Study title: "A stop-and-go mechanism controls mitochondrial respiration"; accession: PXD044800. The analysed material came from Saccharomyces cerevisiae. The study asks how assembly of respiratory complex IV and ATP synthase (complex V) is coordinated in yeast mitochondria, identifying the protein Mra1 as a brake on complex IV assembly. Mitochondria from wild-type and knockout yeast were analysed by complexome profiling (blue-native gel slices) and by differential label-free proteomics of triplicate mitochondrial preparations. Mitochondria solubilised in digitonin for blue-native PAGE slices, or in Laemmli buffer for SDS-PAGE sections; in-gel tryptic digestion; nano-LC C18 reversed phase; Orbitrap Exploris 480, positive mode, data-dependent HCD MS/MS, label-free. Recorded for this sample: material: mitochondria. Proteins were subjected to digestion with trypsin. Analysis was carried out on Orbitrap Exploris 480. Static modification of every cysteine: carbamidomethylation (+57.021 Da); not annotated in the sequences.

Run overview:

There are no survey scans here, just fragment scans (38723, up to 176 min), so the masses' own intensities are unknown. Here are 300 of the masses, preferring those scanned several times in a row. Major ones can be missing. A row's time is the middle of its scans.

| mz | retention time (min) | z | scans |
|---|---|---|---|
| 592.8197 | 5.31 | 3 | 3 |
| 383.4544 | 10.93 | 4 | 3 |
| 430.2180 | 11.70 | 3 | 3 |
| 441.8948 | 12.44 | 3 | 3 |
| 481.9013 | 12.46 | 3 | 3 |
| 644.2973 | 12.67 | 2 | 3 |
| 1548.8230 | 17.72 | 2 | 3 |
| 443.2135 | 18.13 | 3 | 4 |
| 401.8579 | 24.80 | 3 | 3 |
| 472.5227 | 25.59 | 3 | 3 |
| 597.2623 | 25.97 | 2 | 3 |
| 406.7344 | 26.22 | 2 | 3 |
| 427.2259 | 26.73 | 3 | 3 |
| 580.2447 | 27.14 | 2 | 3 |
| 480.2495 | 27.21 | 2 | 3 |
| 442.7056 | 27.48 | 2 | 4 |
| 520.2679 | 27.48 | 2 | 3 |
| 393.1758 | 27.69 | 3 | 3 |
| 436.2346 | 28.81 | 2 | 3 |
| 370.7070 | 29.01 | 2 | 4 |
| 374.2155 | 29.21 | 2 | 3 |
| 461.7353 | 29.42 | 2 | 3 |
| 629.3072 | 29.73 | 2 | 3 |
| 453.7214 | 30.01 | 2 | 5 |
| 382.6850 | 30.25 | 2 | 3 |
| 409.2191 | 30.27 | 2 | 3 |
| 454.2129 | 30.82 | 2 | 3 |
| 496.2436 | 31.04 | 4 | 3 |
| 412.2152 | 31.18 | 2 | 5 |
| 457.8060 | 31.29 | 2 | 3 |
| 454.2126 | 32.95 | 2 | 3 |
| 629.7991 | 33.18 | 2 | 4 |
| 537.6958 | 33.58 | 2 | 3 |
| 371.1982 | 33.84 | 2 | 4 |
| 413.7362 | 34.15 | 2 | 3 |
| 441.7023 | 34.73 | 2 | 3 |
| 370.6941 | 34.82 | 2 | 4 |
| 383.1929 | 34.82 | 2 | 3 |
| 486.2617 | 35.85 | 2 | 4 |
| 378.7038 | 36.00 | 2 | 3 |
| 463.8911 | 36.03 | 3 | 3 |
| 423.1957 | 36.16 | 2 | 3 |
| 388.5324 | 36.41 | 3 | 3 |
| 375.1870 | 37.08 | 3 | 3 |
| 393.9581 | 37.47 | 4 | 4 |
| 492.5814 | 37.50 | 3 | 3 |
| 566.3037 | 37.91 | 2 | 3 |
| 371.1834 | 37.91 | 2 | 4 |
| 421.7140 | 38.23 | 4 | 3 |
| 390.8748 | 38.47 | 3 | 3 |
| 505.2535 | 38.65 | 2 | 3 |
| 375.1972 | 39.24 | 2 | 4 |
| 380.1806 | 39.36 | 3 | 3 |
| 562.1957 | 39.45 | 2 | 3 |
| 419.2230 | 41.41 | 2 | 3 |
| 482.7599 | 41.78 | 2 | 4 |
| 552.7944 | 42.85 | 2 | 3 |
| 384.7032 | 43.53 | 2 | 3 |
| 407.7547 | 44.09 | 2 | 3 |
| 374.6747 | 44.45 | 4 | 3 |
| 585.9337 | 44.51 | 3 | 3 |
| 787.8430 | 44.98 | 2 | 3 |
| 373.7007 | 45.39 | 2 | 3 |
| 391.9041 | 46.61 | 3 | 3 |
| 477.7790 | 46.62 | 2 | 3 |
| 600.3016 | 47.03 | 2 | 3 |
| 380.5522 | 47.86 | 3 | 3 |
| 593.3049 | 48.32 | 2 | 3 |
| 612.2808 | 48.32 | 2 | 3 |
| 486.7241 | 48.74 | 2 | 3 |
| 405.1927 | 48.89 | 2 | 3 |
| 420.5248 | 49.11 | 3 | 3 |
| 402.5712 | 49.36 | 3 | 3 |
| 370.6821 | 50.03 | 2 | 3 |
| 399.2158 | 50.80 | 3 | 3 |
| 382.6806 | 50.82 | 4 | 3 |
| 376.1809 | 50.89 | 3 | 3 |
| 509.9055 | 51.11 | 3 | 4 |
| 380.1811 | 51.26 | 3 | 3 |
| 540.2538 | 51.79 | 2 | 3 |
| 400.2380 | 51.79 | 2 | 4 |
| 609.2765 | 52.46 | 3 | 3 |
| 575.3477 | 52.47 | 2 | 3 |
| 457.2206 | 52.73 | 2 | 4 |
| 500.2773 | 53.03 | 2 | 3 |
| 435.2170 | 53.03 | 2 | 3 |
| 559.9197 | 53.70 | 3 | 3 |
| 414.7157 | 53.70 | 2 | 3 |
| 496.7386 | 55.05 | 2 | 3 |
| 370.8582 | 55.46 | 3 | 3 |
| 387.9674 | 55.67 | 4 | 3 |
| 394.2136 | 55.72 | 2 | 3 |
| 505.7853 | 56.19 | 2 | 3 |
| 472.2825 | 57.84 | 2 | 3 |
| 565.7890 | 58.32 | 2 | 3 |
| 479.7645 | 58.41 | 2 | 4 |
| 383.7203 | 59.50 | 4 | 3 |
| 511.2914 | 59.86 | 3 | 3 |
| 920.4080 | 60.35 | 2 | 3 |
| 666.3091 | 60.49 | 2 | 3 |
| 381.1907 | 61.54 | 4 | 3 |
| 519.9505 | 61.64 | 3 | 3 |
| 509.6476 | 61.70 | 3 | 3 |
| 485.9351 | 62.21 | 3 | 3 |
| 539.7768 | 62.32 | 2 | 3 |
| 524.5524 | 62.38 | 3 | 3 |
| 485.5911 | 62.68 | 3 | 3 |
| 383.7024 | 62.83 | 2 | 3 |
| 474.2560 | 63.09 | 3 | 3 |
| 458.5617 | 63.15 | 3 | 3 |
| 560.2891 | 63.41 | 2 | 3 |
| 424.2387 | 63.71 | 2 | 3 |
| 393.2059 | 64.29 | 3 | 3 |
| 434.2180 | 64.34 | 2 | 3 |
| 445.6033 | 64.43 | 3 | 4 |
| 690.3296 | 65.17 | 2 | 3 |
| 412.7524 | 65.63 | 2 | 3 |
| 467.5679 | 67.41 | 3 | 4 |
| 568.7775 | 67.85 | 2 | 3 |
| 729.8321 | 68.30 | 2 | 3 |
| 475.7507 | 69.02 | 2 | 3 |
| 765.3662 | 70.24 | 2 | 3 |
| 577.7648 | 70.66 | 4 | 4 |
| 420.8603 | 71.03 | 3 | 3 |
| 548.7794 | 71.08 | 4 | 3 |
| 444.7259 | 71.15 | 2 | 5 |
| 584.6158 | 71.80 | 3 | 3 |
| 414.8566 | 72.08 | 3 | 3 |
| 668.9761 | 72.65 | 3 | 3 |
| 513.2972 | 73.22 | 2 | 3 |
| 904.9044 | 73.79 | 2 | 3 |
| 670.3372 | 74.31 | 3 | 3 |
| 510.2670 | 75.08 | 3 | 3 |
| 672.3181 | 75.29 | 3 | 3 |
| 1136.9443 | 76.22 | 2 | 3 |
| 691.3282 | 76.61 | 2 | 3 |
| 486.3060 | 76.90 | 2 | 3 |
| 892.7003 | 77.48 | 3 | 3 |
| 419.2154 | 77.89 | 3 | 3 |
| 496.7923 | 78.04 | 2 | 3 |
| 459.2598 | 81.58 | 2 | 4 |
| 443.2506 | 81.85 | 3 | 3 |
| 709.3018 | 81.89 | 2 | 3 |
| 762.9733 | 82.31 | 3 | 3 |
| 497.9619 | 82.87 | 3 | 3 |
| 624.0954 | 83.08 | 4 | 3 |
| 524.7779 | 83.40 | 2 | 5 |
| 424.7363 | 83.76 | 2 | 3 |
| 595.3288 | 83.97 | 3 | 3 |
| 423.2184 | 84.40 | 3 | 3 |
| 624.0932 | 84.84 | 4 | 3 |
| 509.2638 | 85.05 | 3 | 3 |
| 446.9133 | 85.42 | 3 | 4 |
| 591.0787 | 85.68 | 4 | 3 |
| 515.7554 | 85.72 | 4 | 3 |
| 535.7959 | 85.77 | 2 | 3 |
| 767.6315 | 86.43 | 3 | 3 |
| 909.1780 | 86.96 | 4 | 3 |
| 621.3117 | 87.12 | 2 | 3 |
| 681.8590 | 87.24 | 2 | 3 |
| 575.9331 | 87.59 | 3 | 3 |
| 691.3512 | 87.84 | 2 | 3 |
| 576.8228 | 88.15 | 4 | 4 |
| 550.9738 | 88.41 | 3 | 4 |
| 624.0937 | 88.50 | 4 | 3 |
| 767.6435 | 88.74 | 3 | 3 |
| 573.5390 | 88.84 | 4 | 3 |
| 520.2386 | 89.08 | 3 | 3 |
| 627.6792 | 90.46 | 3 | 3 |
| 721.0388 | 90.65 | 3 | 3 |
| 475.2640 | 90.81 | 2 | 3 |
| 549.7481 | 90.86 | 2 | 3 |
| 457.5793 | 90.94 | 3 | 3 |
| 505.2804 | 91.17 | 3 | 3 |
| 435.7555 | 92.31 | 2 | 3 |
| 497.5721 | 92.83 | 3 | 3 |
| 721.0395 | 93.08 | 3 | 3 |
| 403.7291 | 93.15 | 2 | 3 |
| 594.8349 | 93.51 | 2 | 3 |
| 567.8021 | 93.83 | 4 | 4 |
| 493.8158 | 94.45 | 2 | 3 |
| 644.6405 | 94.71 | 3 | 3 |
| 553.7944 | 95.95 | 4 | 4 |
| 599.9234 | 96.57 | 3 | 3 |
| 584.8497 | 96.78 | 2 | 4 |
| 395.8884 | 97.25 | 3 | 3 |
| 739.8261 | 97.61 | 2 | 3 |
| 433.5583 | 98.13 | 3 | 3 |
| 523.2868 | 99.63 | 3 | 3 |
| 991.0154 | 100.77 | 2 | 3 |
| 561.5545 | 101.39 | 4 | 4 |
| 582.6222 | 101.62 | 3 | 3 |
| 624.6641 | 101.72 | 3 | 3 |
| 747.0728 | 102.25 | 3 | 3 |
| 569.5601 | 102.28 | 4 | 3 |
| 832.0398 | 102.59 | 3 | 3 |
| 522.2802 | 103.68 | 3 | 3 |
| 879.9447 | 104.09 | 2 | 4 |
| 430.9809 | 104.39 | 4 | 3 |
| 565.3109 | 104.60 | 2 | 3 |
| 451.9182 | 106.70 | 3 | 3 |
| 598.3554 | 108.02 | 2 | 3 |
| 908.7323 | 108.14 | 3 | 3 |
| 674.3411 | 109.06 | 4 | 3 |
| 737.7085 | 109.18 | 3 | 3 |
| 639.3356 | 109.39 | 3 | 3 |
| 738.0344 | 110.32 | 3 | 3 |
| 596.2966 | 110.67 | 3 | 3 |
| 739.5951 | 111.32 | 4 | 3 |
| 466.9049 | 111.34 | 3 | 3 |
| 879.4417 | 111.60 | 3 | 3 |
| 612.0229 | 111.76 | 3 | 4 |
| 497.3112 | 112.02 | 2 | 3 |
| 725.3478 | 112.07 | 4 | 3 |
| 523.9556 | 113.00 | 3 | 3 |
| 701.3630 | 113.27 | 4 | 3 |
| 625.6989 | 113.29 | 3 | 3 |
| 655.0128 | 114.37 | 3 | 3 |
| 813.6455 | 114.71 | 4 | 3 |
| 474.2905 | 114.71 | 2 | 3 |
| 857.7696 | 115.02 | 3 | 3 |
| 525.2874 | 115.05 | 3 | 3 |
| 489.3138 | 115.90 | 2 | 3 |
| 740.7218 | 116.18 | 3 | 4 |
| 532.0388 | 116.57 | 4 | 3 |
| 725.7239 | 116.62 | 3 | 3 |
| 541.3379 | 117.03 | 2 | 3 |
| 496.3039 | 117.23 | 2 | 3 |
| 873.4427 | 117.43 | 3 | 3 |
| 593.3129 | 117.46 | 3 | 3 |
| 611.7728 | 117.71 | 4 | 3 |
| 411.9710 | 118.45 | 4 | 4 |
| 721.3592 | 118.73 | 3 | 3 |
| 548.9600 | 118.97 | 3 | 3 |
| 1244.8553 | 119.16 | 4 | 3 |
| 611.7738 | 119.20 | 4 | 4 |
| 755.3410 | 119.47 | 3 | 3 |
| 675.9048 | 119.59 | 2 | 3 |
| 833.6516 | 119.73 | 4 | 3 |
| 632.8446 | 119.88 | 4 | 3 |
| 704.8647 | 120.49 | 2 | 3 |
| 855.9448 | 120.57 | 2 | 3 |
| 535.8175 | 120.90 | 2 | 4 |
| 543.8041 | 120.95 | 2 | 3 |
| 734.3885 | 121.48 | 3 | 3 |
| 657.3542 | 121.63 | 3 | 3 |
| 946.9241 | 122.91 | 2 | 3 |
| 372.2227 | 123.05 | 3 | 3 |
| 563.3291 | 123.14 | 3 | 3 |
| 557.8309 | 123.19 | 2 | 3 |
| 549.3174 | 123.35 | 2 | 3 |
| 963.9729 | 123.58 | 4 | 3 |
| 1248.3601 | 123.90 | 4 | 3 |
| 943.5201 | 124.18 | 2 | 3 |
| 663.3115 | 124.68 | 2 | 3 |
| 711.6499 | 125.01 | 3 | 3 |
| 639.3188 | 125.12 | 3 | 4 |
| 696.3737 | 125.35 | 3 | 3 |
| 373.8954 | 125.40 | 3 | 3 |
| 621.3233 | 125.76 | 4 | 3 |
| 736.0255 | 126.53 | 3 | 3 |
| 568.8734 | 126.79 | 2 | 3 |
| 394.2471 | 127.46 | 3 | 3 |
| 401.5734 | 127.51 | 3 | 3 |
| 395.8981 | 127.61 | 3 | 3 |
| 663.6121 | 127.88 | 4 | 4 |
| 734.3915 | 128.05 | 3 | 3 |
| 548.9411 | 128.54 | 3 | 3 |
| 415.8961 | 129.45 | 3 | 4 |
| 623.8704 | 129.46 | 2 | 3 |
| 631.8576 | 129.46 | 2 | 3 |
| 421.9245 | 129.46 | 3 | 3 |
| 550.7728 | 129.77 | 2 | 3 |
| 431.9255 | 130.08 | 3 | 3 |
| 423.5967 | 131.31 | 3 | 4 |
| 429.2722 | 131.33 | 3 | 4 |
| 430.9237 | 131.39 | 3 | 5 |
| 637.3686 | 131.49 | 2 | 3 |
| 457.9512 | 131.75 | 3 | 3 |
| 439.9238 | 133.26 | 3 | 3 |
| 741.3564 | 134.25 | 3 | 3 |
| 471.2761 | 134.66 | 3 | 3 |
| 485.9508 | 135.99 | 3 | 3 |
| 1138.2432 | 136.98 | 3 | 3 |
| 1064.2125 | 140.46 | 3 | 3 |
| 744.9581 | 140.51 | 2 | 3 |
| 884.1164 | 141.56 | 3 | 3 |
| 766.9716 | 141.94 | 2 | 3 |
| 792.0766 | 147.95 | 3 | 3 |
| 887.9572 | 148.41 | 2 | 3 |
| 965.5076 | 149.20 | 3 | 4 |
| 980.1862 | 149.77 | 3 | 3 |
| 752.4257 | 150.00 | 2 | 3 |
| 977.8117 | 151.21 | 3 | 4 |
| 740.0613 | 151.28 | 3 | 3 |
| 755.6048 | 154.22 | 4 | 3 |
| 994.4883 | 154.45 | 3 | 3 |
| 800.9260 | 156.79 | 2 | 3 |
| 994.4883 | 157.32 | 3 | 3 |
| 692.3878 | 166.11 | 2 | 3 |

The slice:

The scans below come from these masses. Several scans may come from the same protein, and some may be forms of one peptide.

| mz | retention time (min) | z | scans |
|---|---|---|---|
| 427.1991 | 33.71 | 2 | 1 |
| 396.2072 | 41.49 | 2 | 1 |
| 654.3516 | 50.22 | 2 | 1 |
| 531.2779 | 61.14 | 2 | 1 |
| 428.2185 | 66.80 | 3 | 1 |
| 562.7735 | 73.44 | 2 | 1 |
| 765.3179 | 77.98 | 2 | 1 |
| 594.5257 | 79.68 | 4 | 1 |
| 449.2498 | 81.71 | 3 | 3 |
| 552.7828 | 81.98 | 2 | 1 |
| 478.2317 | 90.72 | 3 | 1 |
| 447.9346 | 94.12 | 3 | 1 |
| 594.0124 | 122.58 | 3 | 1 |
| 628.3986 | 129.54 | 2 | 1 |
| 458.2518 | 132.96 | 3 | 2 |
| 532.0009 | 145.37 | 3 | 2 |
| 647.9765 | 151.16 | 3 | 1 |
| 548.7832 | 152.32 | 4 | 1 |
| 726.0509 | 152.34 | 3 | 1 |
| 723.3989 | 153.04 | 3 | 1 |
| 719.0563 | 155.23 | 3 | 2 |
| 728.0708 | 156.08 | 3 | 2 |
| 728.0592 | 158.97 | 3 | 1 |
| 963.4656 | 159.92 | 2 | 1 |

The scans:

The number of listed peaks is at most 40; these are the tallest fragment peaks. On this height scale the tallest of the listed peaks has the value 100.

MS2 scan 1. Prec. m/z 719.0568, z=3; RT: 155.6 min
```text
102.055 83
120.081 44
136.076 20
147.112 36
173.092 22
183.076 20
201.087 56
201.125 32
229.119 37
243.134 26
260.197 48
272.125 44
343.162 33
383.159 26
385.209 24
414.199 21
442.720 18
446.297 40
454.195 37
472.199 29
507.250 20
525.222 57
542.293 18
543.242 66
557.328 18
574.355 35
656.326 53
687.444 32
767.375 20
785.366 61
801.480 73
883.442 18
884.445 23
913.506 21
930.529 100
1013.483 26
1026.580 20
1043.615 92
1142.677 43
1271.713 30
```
Candidate: EAAEAAIQ[Deamidated]VEVLENLQSVLK (probable)
Source protein: ATP synthase subunit delta, mitochondrial (ATP16, Q12165)
Peak assignments: [(147.112, "y(1)"), (260.197, "y(2)"), (446.297, "y(4)"), (574.355, "y(5)"), (687.444, "y(6)"), (801.480, "y(7)"), (930.529, "y(8)"), (1043.615, "y(9)"), (1142.677, "y(10)"), (1271.713, "y(11)"), (201.087, "b(2)"), (272.125, "b(3)"), (472.199, "b(5)"), (543.242, "b(6)"), (656.326, "b(7)"), (785.366, "b(8)"), (884.445, "b(9)"), (1013.483, "b(10)"), (557.328, "y(5)-NH3"), (913.506, "y(8)-NH3"), (1026.580, "y(9)-NH3"), (183.076, "b(2)-H2O"), (383.159, "b(4)-H2O"), (454.195, "b(5)-H2O"), (525.222, "b(6)-H2O"), (102.055, "a(1)"), (173.092, "a(2)"), (201.125, "int Q[Deamidated]V-CO"), (229.119, "int Q[Deamidated]V"), (243.134, "int IQ[Deamidated]"), (343.162, "int AAEA"), (385.209, "int EAAI")]

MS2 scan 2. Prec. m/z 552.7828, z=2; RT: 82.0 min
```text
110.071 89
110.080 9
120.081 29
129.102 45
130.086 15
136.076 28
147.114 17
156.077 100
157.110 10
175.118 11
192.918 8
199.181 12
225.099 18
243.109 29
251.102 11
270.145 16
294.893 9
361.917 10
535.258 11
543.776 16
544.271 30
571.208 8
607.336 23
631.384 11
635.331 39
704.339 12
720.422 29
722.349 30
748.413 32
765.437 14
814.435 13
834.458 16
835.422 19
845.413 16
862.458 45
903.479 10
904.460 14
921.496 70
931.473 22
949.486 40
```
Candidate: RPFSFINSH (confident)
Source protein: Altered inheritance rate of mitochondria protein 25 (AIM25, P47140)
Peak assignments: [(156.077, "y(1)"), (243.109, "y(2)"), (704.339, "y(6)"), (635.331, "b(5)"), (748.413, "b(6)"), (862.458, "b(7)"), (949.486, "b(8)"), (225.099, "y(2)-H2O"), (931.473, "b(8)-H2O"), (607.336, "a(5)"), (720.422, "a(6)"), (834.458, "a(7)"), (921.496, "a(8)"), (543.776, "precursor-H2O++"), (544.271, "precursor-NH3++"), (110.071, "immonium H"), (120.081, "immonium F")]

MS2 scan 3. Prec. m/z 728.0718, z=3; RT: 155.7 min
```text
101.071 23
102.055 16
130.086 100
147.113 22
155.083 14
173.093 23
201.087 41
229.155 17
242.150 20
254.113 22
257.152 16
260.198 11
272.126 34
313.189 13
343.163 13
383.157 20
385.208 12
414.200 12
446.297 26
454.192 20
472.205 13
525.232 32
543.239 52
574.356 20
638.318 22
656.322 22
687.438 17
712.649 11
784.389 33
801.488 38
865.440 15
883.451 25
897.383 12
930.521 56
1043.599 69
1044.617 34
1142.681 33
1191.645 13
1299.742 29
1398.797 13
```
Candidate: unknown

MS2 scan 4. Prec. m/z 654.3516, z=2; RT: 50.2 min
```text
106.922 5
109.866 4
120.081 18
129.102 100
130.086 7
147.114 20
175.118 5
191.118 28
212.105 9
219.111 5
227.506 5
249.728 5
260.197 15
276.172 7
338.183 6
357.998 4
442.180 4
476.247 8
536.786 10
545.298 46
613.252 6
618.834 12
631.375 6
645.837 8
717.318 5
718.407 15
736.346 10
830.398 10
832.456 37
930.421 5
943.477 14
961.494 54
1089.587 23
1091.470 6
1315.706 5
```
Candidate: AFKENSNSGIIK (confident)
Source protein: Altered inheritance rate of mitochondria protein 25 (AIM25, P47140)
Peak assignments: [(147.114, "y(1)"), (260.197, "y(2)"), (631.375, "y(6)"), (718.407, "y(7)"), (832.456, "y(8)"), (961.494, "y(9)"), (1089.587, "y(10)"), (545.298, "y(10)++"), (618.834, "y(11)++"), (219.111, "b(2)"), (476.247, "b(4)"), (129.102, "y(1)-H2O"), (130.086, "y(1)-NH3"), (943.477, "y(9)-H2O"), (536.786, "y(10)-NH3++"), (191.118, "a(2)"), (645.837, "precursor-NH3++"), (276.172, "int FK"), (120.081, "immonium F")]

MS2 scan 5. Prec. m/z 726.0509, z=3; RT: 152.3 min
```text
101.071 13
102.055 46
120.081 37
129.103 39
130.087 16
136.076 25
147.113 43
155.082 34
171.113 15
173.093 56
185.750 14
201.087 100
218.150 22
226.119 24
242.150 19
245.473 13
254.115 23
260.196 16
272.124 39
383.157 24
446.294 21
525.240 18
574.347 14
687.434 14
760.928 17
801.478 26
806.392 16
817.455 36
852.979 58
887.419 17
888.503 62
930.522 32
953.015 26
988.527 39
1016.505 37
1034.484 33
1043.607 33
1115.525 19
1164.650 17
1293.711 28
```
Compared with scan 1, this peptide measures about 20.98 Da heavier. Recurring here: that scan's y(1), y(2), y(4), y(5), y(6), y(7), y(8) and y(9). Moved by the same mass: scan 1's b(10) to 1034.484.
Candidate: EAAEAAIQVEVLENLQSVLK, carrying a sodium ion in place of a proton (+21.982 Da) at an undetermined site (probable)
Source protein: ATP synthase subunit delta, mitochondrial (ATP16, Q12165)
Peak assignments: [(147.113, "y(1)"), (260.196, "y(2)"), (446.294, "y(4)"), (574.347, "y(5)"), (687.434, "y(6)"), (801.478, "y(7)"), (930.522, "y(8)"), (1043.607, "y(9)"), (1293.711, "y(11)"), (760.928, "y(13)++"), (817.455, "y(14)++"), (852.979, "y(15)++"), (888.503, "y(16)++"), (953.015, "y(17)++"), (988.527, "y(18)++"), (201.087, "b(2)"), (272.124, "b(3)"), (1034.484, "b(10)"), (129.103, "y(1)-H2O"), (130.087, "y(1)-NH3"), (254.115, "b(3)-H2O"), (383.157, "b(4)-H2O"), (525.240, "b(6)-H2O"), (1115.525, "b(11)-H2O"), (102.055, "a(1)"), (173.093, "a(2)"), (242.150, "int IQ"), (101.071, "immonium Q")]

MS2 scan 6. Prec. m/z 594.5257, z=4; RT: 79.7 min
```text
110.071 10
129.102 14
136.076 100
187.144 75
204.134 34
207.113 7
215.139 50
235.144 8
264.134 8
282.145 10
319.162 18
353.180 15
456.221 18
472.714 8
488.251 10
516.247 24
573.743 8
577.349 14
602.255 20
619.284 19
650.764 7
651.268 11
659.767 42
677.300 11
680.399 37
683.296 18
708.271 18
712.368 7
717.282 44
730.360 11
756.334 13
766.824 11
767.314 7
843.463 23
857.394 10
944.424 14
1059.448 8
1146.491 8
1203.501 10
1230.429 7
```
Candidate: TIIPPSAYVDN[Deamidated]GSDSTHYHDGK (confident)
Source protein: Altered inheritance rate of mitochondria protein 25 (AIM25, P47140)
Peak assignments: [(204.134, "y(2)"), (319.162, "y(3)"), (456.221, "y(4)"), (619.284, "y(5)"), (756.334, "y(6)"), (857.394, "y(7)"), (944.424, "y(8)"), (472.714, "y(8)++"), (1059.448, "y(9)"), (1146.491, "y(10)"), (573.743, "y(10)++"), (1203.501, "y(11)"), (602.255, "y(11)++"), (659.767, "y(12)++"), (717.282, "y(13)++"), (766.824, "y(14)++"), (683.296, "y(19)+++"), (215.139, "b(2)"), (680.399, "b(7)"), (843.463, "b(8)"), (129.102, "y(1)-H2O"), (650.764, "y(12)-H2O++"), (708.271, "y(13)-H2O++"), (187.144, "a(2)"), (264.134, "int PPS-H2O"), (282.145, "int PPS"), (353.180, "int PPSA"), (516.247, "int PPSAY"), (110.071, "immonium H"), (136.076, "immonium Y"), (651.268, "y(12)-H2O++ iso1")]

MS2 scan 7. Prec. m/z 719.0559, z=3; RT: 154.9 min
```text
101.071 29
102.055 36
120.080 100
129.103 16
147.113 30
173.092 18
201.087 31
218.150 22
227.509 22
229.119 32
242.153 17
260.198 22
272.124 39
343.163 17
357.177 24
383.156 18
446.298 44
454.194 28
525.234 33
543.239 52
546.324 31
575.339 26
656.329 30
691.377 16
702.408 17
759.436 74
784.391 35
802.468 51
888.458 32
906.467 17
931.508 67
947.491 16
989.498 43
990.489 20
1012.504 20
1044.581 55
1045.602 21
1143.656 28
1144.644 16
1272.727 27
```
The same precursor as scan 1. A modification may sit on another residue here, which would move the fragments between the two sites. Recurring here: scan 1's b(2), b(3), b(6), b(7), y(1), y(2) and y(4).
Candidate: EAAEAAIQVEVLENLQ[Deamidated]SVLK (probable)
Source protein: ATP synthase subunit delta, mitochondrial (ATP16, Q12165)
Peak assignments: [(147.113, "y(1)"), (260.198, "y(2)"), (446.298, "y(4)"), (575.339, "y(5)"), (802.468, "y(7)"), (931.508, "y(8)"), (1044.581, "y(9)"), (1143.656, "y(10)"), (1272.727, "y(11)"), (201.087, "b(2)"), (272.124, "b(3)"), (543.239, "b(6)"), (656.329, "b(7)"), (784.391, "b(8)"), (1012.504, "b(10)"), (129.103, "y(1)-H2O"), (383.156, "b(4)-H2O"), (454.194, "b(5)-H2O"), (525.234, "b(6)-H2O"), (102.055, "a(1)"), (173.092, "a(2)"), (229.119, "int VE"), (343.163, "int AAEA"), (357.177, "int QVE"), (101.071, "immonium Q")]

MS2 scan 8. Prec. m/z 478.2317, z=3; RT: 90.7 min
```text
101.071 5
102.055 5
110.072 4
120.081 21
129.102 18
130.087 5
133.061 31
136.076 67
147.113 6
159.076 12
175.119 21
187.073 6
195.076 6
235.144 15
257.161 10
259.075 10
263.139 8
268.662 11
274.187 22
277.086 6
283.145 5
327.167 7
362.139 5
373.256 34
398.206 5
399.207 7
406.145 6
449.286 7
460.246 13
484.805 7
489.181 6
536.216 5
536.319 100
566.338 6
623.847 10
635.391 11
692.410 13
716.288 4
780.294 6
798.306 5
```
Candidate: EM[Oxidation]FTDTGVYVVR (confident)
Source protein: Altered inheritance rate of mitochondria protein 25 (AIM25, P47140)
Peak assignments: [(175.119, "y(1)"), (274.187, "y(2)"), (373.256, "y(3)"), (536.319, "y(4)"), (268.662, "y(4)++"), (635.391, "y(5)"), (692.410, "y(6)"), (277.086, "b(2)"), (798.306, "b(7)"), (257.161, "y(2)-NH3"), (259.075, "b(2)-H2O"), (406.145, "b(3)-H2O"), (780.294, "b(7)-H2O"), (102.055, "a(1)"), (159.076, "int TG"), (235.144, "int VY-CO"), (263.139, "int VY"), (120.081, "immonium F"), (136.076, "immonium Y")]

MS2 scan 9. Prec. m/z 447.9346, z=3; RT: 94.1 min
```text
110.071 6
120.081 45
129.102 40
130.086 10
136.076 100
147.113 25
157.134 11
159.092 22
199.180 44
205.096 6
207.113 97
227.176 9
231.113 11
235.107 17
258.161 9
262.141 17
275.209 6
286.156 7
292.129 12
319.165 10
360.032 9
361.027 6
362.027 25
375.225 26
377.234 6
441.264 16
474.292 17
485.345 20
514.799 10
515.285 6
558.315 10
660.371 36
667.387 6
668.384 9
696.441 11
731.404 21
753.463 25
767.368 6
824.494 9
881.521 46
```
Candidate: LLSFGAGPNPLKK (confident)
Source protein: MIOREX complex component 2 (COQ11, Q05892)
Peak assignments: [(147.113, "y(1)"), (275.209, "y(2)"), (485.345, "y(4)"), (696.441, "y(6)"), (753.463, "y(7)"), (377.234, "y(7)++"), (824.494, "y(8)"), (881.521, "y(9)"), (441.264, "y(9)++"), (514.799, "y(10)++"), (558.315, "y(11)++"), (227.176, "b(2)"), (129.102, "y(1)-H2O"), (130.086, "y(1)-NH3"), (199.180, "a(2)"), (292.129, "int SFG"), (120.081, "immonium F")]

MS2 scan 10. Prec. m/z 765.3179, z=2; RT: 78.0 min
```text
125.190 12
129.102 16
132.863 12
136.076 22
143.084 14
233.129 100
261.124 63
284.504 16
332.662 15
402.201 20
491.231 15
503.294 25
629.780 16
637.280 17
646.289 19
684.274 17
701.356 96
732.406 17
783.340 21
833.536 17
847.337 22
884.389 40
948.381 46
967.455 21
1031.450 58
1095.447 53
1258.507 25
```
Candidate: SSPYFTYEM[Oxidation]M[Oxidation]NK (probable)
Source protein: MIOREX complex component 2 (COQ11, Q05892)
Peak assignments: [(684.274, "y(5)"), (847.337, "y(6)"), (948.381, "y(7)"), (1095.447, "y(8)"), (1258.507, "y(9)"), (129.102, "y(1)-H2O"), (491.231, "y(4)-CH4SO"), (783.340, "y(6)-CH4SO"), (884.389, "y(7)-CH4SO"), (1031.450, "y(8)-CH4SO"), (136.076, "immonium Y")]

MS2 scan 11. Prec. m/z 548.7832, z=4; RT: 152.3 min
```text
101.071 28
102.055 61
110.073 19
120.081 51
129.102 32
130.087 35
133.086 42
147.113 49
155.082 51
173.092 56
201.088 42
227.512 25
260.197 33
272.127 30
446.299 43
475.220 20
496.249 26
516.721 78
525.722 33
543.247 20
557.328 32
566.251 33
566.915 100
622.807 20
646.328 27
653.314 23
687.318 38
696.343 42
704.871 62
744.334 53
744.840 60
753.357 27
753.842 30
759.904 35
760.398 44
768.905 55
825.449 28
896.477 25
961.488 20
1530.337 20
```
Candidate: EAAEAAIQVEVLENLQSVLK and a calcium ion in place of two protons (+37.947 Da), position not fixed by the fragments (possible)
Source protein: ATP synthase subunit delta, mitochondrial (ATP16, Q12165), if the peptide is right
Peak assignments: [(147.113, "y(1)"), (260.197, "y(2)"), (446.299, "y(4)"), (704.871, "y(12)++"), (768.905, "y(13)++"), (825.449, "y(14)++"), (896.477, "y(16)++"), (201.088, "b(2)"), (272.127, "b(3)"), (543.247, "b(6)"), (129.102, "y(1)-H2O"), (130.087, "y(1)-NH3"), (557.328, "y(5)-NH3"), (646.328, "y(11)-H2O++"), (759.904, "y(13)-H2O++"), (760.398, "y(13)-NH3++"), (102.055, "a(1)"), (173.092, "a(2)"), (101.071, "immonium Q")]

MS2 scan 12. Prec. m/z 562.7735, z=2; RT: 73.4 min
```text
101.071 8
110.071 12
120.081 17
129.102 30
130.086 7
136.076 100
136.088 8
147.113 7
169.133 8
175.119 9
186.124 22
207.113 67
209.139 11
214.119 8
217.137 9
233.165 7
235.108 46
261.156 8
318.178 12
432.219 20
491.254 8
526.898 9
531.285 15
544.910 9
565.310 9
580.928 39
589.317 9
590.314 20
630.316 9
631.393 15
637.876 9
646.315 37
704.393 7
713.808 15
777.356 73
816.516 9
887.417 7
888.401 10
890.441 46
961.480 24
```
Candidate: YAIMDVNGNK (confident)
Source protein: Altered inheritance rate of mitochondria protein 25 (AIM25, P47140)
Peak assignments: [(147.113, "y(1)"), (261.156, "y(2)"), (318.178, "y(3)"), (432.219, "y(4)"), (531.285, "y(5)"), (646.315, "y(6)"), (777.356, "y(7)"), (890.441, "y(8)"), (961.480, "y(9)"), (235.108, "b(2)"), (129.102, "y(1)-H2O"), (130.086, "y(1)-NH3"), (207.113, "a(2)"), (186.124, "int VN-CO"), (214.119, "int VN"), (136.076, "immonium Y")]

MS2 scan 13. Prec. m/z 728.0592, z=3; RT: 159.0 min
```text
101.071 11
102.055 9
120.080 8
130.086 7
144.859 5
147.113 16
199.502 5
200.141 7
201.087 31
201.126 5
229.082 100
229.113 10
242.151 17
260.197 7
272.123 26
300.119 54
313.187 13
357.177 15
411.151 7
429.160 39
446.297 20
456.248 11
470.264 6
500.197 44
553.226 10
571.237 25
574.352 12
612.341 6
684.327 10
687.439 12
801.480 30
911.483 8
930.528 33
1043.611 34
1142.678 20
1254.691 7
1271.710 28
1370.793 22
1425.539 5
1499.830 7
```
Against scan 5, this peptide measures about 6.02 Da heavier. Shared peaks include scan 5's y(1), y(2), y(4), y(5), y(6), y(7), y(8) and y(9).
Candidate: [Formyl]-EAAEAAIQVEVLENLQSVLK (probable)
Source protein: ATP synthase subunit delta, mitochondrial (ATP16, Q12165)
Peak assignments: [(147.113, "y(1)"), (260.197, "y(2)"), (446.297, "y(4)"), (574.352, "y(5)"), (687.439, "y(6)"), (801.480, "y(7)"), (930.528, "y(8)"), (1043.611, "y(9)"), (1142.678, "y(10)"), (1271.710, "y(11)"), (1370.793, "y(12)"), (229.082, "b(2)"), (300.119, "b(3)"), (429.160, "b(4)"), (500.197, "b(5)"), (571.237, "b(6)"), (684.327, "b(7)"), (130.086, "y(1)-NH3"), (1254.691, "y(11)-NH3"), (411.151, "b(4)-H2O"), (553.226, "b(6)-H2O"), (201.087, "a(2)"), (272.123, "a(3)"), (242.151, "int IQ"), (313.187, "int AIQ"), (357.177, "int QVE"), (456.248, "int QVEV"), (470.264, "int IQVE"), (101.071, "immonium Q"), (102.055, "immonium E")]

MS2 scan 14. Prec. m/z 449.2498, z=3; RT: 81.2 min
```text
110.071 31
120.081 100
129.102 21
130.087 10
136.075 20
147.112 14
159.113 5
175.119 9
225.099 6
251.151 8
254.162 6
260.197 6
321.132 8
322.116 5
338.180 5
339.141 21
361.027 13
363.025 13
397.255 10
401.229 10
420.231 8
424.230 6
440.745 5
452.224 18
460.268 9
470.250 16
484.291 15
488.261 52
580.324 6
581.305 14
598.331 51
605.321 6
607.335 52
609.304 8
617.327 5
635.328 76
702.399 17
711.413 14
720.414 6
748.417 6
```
Against scan 2, this peptide measures about 241.18 Da heavier. The peaks in common include that scan's b(5) and b(6). Shifted by that mass: scan 2's y(1) to 397.255 (y(3) here), y(2) to 484.291 (y(4) here).
Candidate: RPFSFINSHIK (confident)
Source protein: Altered inheritance rate of mitochondria protein 25 (AIM25, P47140)
Peak assignments: [(147.112, "y(1)"), (260.197, "y(2)"), (397.255, "y(3)"), (484.291, "y(4)"), (598.331, "y(5)"), (711.413, "y(6)"), (254.162, "b(2)"), (401.229, "b(3)"), (488.261, "b(4)"), (635.328, "b(5)"), (748.417, "b(6)"), (129.102, "y(1)-H2O"), (130.087, "y(1)-NH3"), (580.324, "y(5)-H2O"), (581.305, "y(5)-NH3"), (470.250, "b(4)-H2O"), (460.268, "a(4)"), (607.335, "a(5)"), (720.414, "a(6)"), (225.099, "int SH"), (251.151, "int HI"), (321.132, "int NSH-H2O"), (338.180, "int SHI"), (339.141, "int NSH"), (452.224, "int INSH"), (110.071, "immonium H"), (120.081, "immonium F")]

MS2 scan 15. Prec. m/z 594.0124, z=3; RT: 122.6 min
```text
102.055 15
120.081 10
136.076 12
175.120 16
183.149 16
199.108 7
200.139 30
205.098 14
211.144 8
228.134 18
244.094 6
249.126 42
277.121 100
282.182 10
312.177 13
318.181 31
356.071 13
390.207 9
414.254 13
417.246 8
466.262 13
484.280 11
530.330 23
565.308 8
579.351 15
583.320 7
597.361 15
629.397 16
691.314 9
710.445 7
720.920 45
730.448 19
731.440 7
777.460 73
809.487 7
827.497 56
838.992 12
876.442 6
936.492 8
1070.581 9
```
Candidate: PIATTILNEPTVIIER (confident)
Source protein: Altered inheritance rate of mitochondria protein 25 (AIM25, P47140)
Peak assignments: [(175.120, "y(1)"), (417.246, "y(3)"), (530.330, "y(4)"), (629.397, "y(5)"), (730.448, "y(6)"), (827.497, "y(7)"), (414.254, "y(7)++"), (1070.581, "y(9)"), (211.144, "b(2)"), (282.182, "b(3)"), (484.280, "b(5)"), (597.361, "b(6)"), (710.445, "b(7)"), (809.487, "y(7)-H2O"), (466.262, "b(5)-H2O"), (579.351, "b(6)-H2O"), (936.492, "b(9)-NH3"), (183.149, "a(2)"), (102.055, "immonium E")]

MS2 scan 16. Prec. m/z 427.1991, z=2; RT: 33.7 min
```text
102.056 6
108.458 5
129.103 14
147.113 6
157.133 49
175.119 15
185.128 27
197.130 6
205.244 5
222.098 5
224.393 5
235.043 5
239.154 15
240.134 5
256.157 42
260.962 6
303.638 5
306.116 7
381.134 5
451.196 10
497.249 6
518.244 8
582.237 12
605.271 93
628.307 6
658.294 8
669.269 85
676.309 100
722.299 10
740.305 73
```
Candidate: IASMM[Oxidation]ER (probable)
Source protein: Altered inheritance rate of mitochondria protein 25 (AIM25, P47140)
Peak assignments: [(175.119, "y(1)"), (451.196, "y(3)"), (582.237, "y(4)"), (669.269, "y(5)"), (740.305, "y(6)"), (185.128, "b(2)"), (605.271, "y(5)-CH4SO"), (676.309, "y(6)-CH4SO"), (722.299, "y(6)-H2O"), (157.133, "a(2)"), (102.056, "immonium E")]

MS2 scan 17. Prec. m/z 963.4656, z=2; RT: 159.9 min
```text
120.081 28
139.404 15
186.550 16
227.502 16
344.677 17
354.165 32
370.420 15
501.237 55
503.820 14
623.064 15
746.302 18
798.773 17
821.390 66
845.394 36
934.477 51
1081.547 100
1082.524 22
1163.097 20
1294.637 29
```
Candidate: [Gln->pyro-Glu]-QIEFMNVFLGFEQANR (probable)
Source protein: Altered inheritance rate of mitochondria protein 25 (AIM25, P47140)
Peak assignments: [(821.390, "y(7)"), (934.477, "y(8)"), (1081.547, "y(9)"), (1294.637, "y(11)"), (354.165, "b(3)"), (501.237, "b(4)"), (845.394, "b(7)"), (120.081, "immonium F")]

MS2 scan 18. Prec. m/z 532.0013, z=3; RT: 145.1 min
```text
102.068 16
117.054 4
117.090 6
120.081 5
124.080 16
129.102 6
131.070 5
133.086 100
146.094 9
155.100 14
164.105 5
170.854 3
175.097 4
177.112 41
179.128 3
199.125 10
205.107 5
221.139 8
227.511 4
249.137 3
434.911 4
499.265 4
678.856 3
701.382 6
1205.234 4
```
Candidate: none found

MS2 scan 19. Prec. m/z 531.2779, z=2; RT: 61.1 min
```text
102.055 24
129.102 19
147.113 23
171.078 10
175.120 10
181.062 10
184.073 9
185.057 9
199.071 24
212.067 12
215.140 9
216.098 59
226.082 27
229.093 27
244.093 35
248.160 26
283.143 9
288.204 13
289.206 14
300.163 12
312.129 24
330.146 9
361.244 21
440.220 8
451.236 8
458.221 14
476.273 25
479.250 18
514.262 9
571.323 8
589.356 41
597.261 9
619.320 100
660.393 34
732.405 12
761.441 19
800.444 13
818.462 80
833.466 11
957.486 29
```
Candidate: NEGTALDITK (confident)
Source protein: Putative N-terminal acetyltransferase 2 (NAT2, P37293)
Peak assignments: [(147.113, "y(1)"), (248.160, "y(2)"), (361.244, "y(3)"), (476.273, "y(4)"), (589.356, "y(5)"), (660.393, "y(6)"), (761.441, "y(7)"), (818.462, "y(8)"), (244.093, "b(2)"), (129.102, "y(1)-H2O"), (800.444, "y(8)-H2O"), (226.082, "b(2)-H2O"), (216.098, "a(2)"), (215.140, "int IT"), (102.055, "immonium E")]

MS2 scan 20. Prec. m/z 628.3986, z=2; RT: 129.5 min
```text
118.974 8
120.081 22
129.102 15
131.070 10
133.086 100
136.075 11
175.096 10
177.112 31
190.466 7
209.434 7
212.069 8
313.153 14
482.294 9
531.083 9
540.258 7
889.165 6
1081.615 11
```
Candidate: none found

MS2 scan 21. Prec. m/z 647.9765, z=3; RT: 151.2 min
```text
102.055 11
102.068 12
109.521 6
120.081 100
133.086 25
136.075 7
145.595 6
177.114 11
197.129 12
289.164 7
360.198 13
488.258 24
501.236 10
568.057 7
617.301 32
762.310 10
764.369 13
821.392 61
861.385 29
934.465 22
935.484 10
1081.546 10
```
Compared with scan 17, the neutral mass is about 15.99 Da heavier. The peaks in common include scan 17's b(4), y(7) and y(9). Moved by the same mass: that scan's b(7) to 861.385.
Candidate: [Gln->pyro-Glu]-QIEFM[Oxidation]NVFLGFEQANR (confident)
Source protein: Altered inheritance rate of mitochondria protein 25 (AIM25, P47140)
Peak assignments: [(289.164, "y(2)"), (360.198, "y(3)"), (488.258, "y(4)"), (617.301, "y(5)"), (764.369, "y(6)"), (821.392, "y(7)"), (1081.546, "y(9)"), (501.236, "b(4)"), (762.310, "b(6)"), (861.385, "b(7)"), (197.129, "a(2)"), (102.055, "immonium E"), (120.081, "immonium F")]

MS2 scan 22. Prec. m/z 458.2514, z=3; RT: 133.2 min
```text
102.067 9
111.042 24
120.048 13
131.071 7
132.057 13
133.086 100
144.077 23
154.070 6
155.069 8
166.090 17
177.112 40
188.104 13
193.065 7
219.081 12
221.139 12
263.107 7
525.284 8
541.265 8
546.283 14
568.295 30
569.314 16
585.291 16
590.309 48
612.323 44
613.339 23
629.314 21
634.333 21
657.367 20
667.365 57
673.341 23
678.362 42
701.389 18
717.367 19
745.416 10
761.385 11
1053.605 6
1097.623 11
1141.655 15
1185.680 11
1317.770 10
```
Candidate: no peptide assigned

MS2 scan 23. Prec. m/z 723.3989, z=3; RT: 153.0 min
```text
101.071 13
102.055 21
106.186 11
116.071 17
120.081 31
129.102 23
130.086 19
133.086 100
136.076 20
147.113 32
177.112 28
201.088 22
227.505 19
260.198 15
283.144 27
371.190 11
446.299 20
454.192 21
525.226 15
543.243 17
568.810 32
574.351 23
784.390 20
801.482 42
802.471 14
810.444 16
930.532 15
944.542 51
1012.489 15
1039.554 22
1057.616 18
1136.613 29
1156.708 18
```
Compared with scan 5, the neutral mass is about 7.96 Da lighter. Recurring here: that scan's b(2), y(1), y(2), y(4), y(5) and y(7).
Candidate: EAAEAAIQVEVLE[Methyl]NLQSVLK (probable)
Source protein: ATP synthase subunit delta, mitochondrial (ATP16, Q12165)
Peak assignments: [(147.113, "y(1)"), (260.198, "y(2)"), (446.299, "y(4)"), (574.351, "y(5)"), (801.482, "y(7)"), (944.542, "y(8)"), (1057.616, "y(9)"), (1156.708, "y(10)"), (201.088, "b(2)"), (543.243, "b(6)"), (784.390, "b(8)"), (1012.489, "b(10)"), (129.102, "y(1)-H2O"), (130.086, "y(1)-NH3"), (454.192, "b(5)-H2O"), (525.226, "b(6)-H2O"), (102.055, "a(1)"), (101.071, "immonium Q")]

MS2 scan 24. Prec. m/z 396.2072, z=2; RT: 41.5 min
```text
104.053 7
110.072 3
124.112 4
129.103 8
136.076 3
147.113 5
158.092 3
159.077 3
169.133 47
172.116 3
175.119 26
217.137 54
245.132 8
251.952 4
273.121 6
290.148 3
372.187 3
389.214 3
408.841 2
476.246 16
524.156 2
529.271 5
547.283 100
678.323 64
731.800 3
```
Candidate: IMASVDR (confident)
Source protein: Altered inheritance rate of mitochondria protein 25 (AIM25, P47140)
Peak assignments: [(175.119, "y(1)"), (290.148, "y(2)"), (389.214, "y(3)"), (476.246, "y(4)"), (547.283, "y(5)"), (678.323, "y(6)"), (245.132, "b(2)"), (158.092, "y(1)-NH3"), (273.121, "y(2)-NH3"), (372.187, "y(3)-NH3"), (529.271, "y(5)-H2O"), (217.137, "a(2)"), (159.077, "int AS"), (104.053, "immonium M")]

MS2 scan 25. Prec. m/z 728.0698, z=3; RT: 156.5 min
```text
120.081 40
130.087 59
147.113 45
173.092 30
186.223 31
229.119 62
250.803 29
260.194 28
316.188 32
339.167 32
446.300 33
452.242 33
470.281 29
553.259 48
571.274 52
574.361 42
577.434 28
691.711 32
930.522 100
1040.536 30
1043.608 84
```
Candidate: E[Methyl]AAE[Methyl]AAIQVEVLENLQSVLK (unlikely)
Source protein: ATP synthase subunit delta, mitochondrial (ATP16, Q12165), if the peptide is right
Peak assignments: [(147.113, "y(1)"), (260.194, "y(2)"), (446.300, "y(4)"), (574.361, "y(5)"), (930.522, "y(8)"), (1043.608, "y(9)"), (571.274, "b(6)"), (1040.536, "b(10)"), (130.087, "y(1)-NH3"), (553.259, "b(6)-H2O"), (229.119, "int VE")]

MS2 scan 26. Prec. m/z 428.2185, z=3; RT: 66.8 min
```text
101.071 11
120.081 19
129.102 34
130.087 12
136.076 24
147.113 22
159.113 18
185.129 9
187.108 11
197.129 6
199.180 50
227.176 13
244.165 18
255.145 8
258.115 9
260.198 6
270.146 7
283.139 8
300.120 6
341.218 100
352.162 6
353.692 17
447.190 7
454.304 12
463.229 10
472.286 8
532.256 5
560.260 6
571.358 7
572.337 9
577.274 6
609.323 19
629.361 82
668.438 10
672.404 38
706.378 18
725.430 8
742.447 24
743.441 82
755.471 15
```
Candidate: YKGNNPSDFIK (confident)
Source protein: Putative N-terminal acetyltransferase 2 (NAT2, P37293)
Peak assignments: [(147.113, "y(1)"), (260.198, "y(2)"), (609.323, "y(5)"), (706.378, "y(6)"), (353.692, "y(6)++"), (463.229, "b(4)"), (577.274, "b(5)"), (129.102, "y(1)-H2O"), (130.087, "y(1)-NH3"), (560.260, "b(10)-NH3++"), (300.120, "int PSD"), (447.190, "int PSDF"), (120.081, "immonium F"), (136.076, "immonium Y")]

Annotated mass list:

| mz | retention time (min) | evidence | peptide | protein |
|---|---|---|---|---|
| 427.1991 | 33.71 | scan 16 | IASMM[Oxidation]ER | AIM25 |
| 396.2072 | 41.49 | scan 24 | IMASVDR | AIM25 |
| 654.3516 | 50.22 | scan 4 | AFKENSNSGIIK | AIM25 |
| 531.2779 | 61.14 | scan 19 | NEGTALDITK | NAT2 |
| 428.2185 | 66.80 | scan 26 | YKGNNPSDFIK | NAT2 |
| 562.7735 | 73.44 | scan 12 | YAIMDVNGNK | AIM25 |
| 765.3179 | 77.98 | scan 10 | SSPYFTYEM[Oxidation]M[Oxidation]NK | COQ11 |
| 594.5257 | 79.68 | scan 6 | TIIPPSAYVDN[Deamidated]GSDSTHYHDGK | AIM25 |
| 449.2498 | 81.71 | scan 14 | RPFSFINSHIK | AIM25 |
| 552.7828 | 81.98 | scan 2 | RPFSFINSH | AIM25 |
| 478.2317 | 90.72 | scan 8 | EM[Oxidation]FTDTGVYVVR | AIM25 |
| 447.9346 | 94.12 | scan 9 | LLSFGAGPNPLKK | COQ11 |
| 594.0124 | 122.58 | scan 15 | PIATTILNEPTVIIER | AIM25 |
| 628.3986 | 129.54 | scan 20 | unassigned | - |
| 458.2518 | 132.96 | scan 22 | unassigned | - |
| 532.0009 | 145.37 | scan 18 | unassigned | - |
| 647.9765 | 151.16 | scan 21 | [Gln->pyro-Glu]-QIEFM[Oxidation]NVFLGFEQANR | AIM25 |
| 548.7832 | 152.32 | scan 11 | EAAEAAIQVEVLENLQSVLK with a calcium ion in place of two protons (+37.947 Da) (unlocalised) (only a guess) | ATP16, if the peptide is right |
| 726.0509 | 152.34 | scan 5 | EAAEAAIQVEVLENLQSVLK, carrying a sodium ion in place of a proton (+21.982 Da) at an undetermined site | ATP16 |
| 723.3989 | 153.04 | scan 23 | EAAEAAIQVEVLE[Methyl]NLQSVLK | ATP16 |
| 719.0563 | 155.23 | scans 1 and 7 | EAAEAAIQ[Deamidated]VEVLENLQSVLK | ATP16 |
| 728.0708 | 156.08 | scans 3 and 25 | E[Methyl]AAE[Methyl]AAIQVEVLENLQSVLK (only a guess) | ATP16, if the peptide is right |
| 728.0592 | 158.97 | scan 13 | [Formyl]-EAAEAAIQVEVLENLQSVLK | ATP16 |
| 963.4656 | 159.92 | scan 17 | [Gln->pyro-Glu]-QIEFMNVFLGFEQANR | AIM25 |

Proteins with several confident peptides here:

- Scans 2, 4, 6, 8, 12, 14, 15, 16, 17, 21 and 24: 10 peptides of Altered inheritance rate of mitochondria protein 25 (AIM25, P47140). These scans cover residues 55-66, 70-118, 154-186, 242-248 and 256-267 of its 327 residues.
- Scans 9 and 10: 2 peptides of MIOREX complex component 2 (COQ11, Q05892). These scans cover residues 105-129 of its 277 residues.
- Scans 19 and 26: 2 peptides of Putative N-terminal acetyltransferase 2 (NAT2, P37293). These scans cover residues 253-273 of its 288 residues.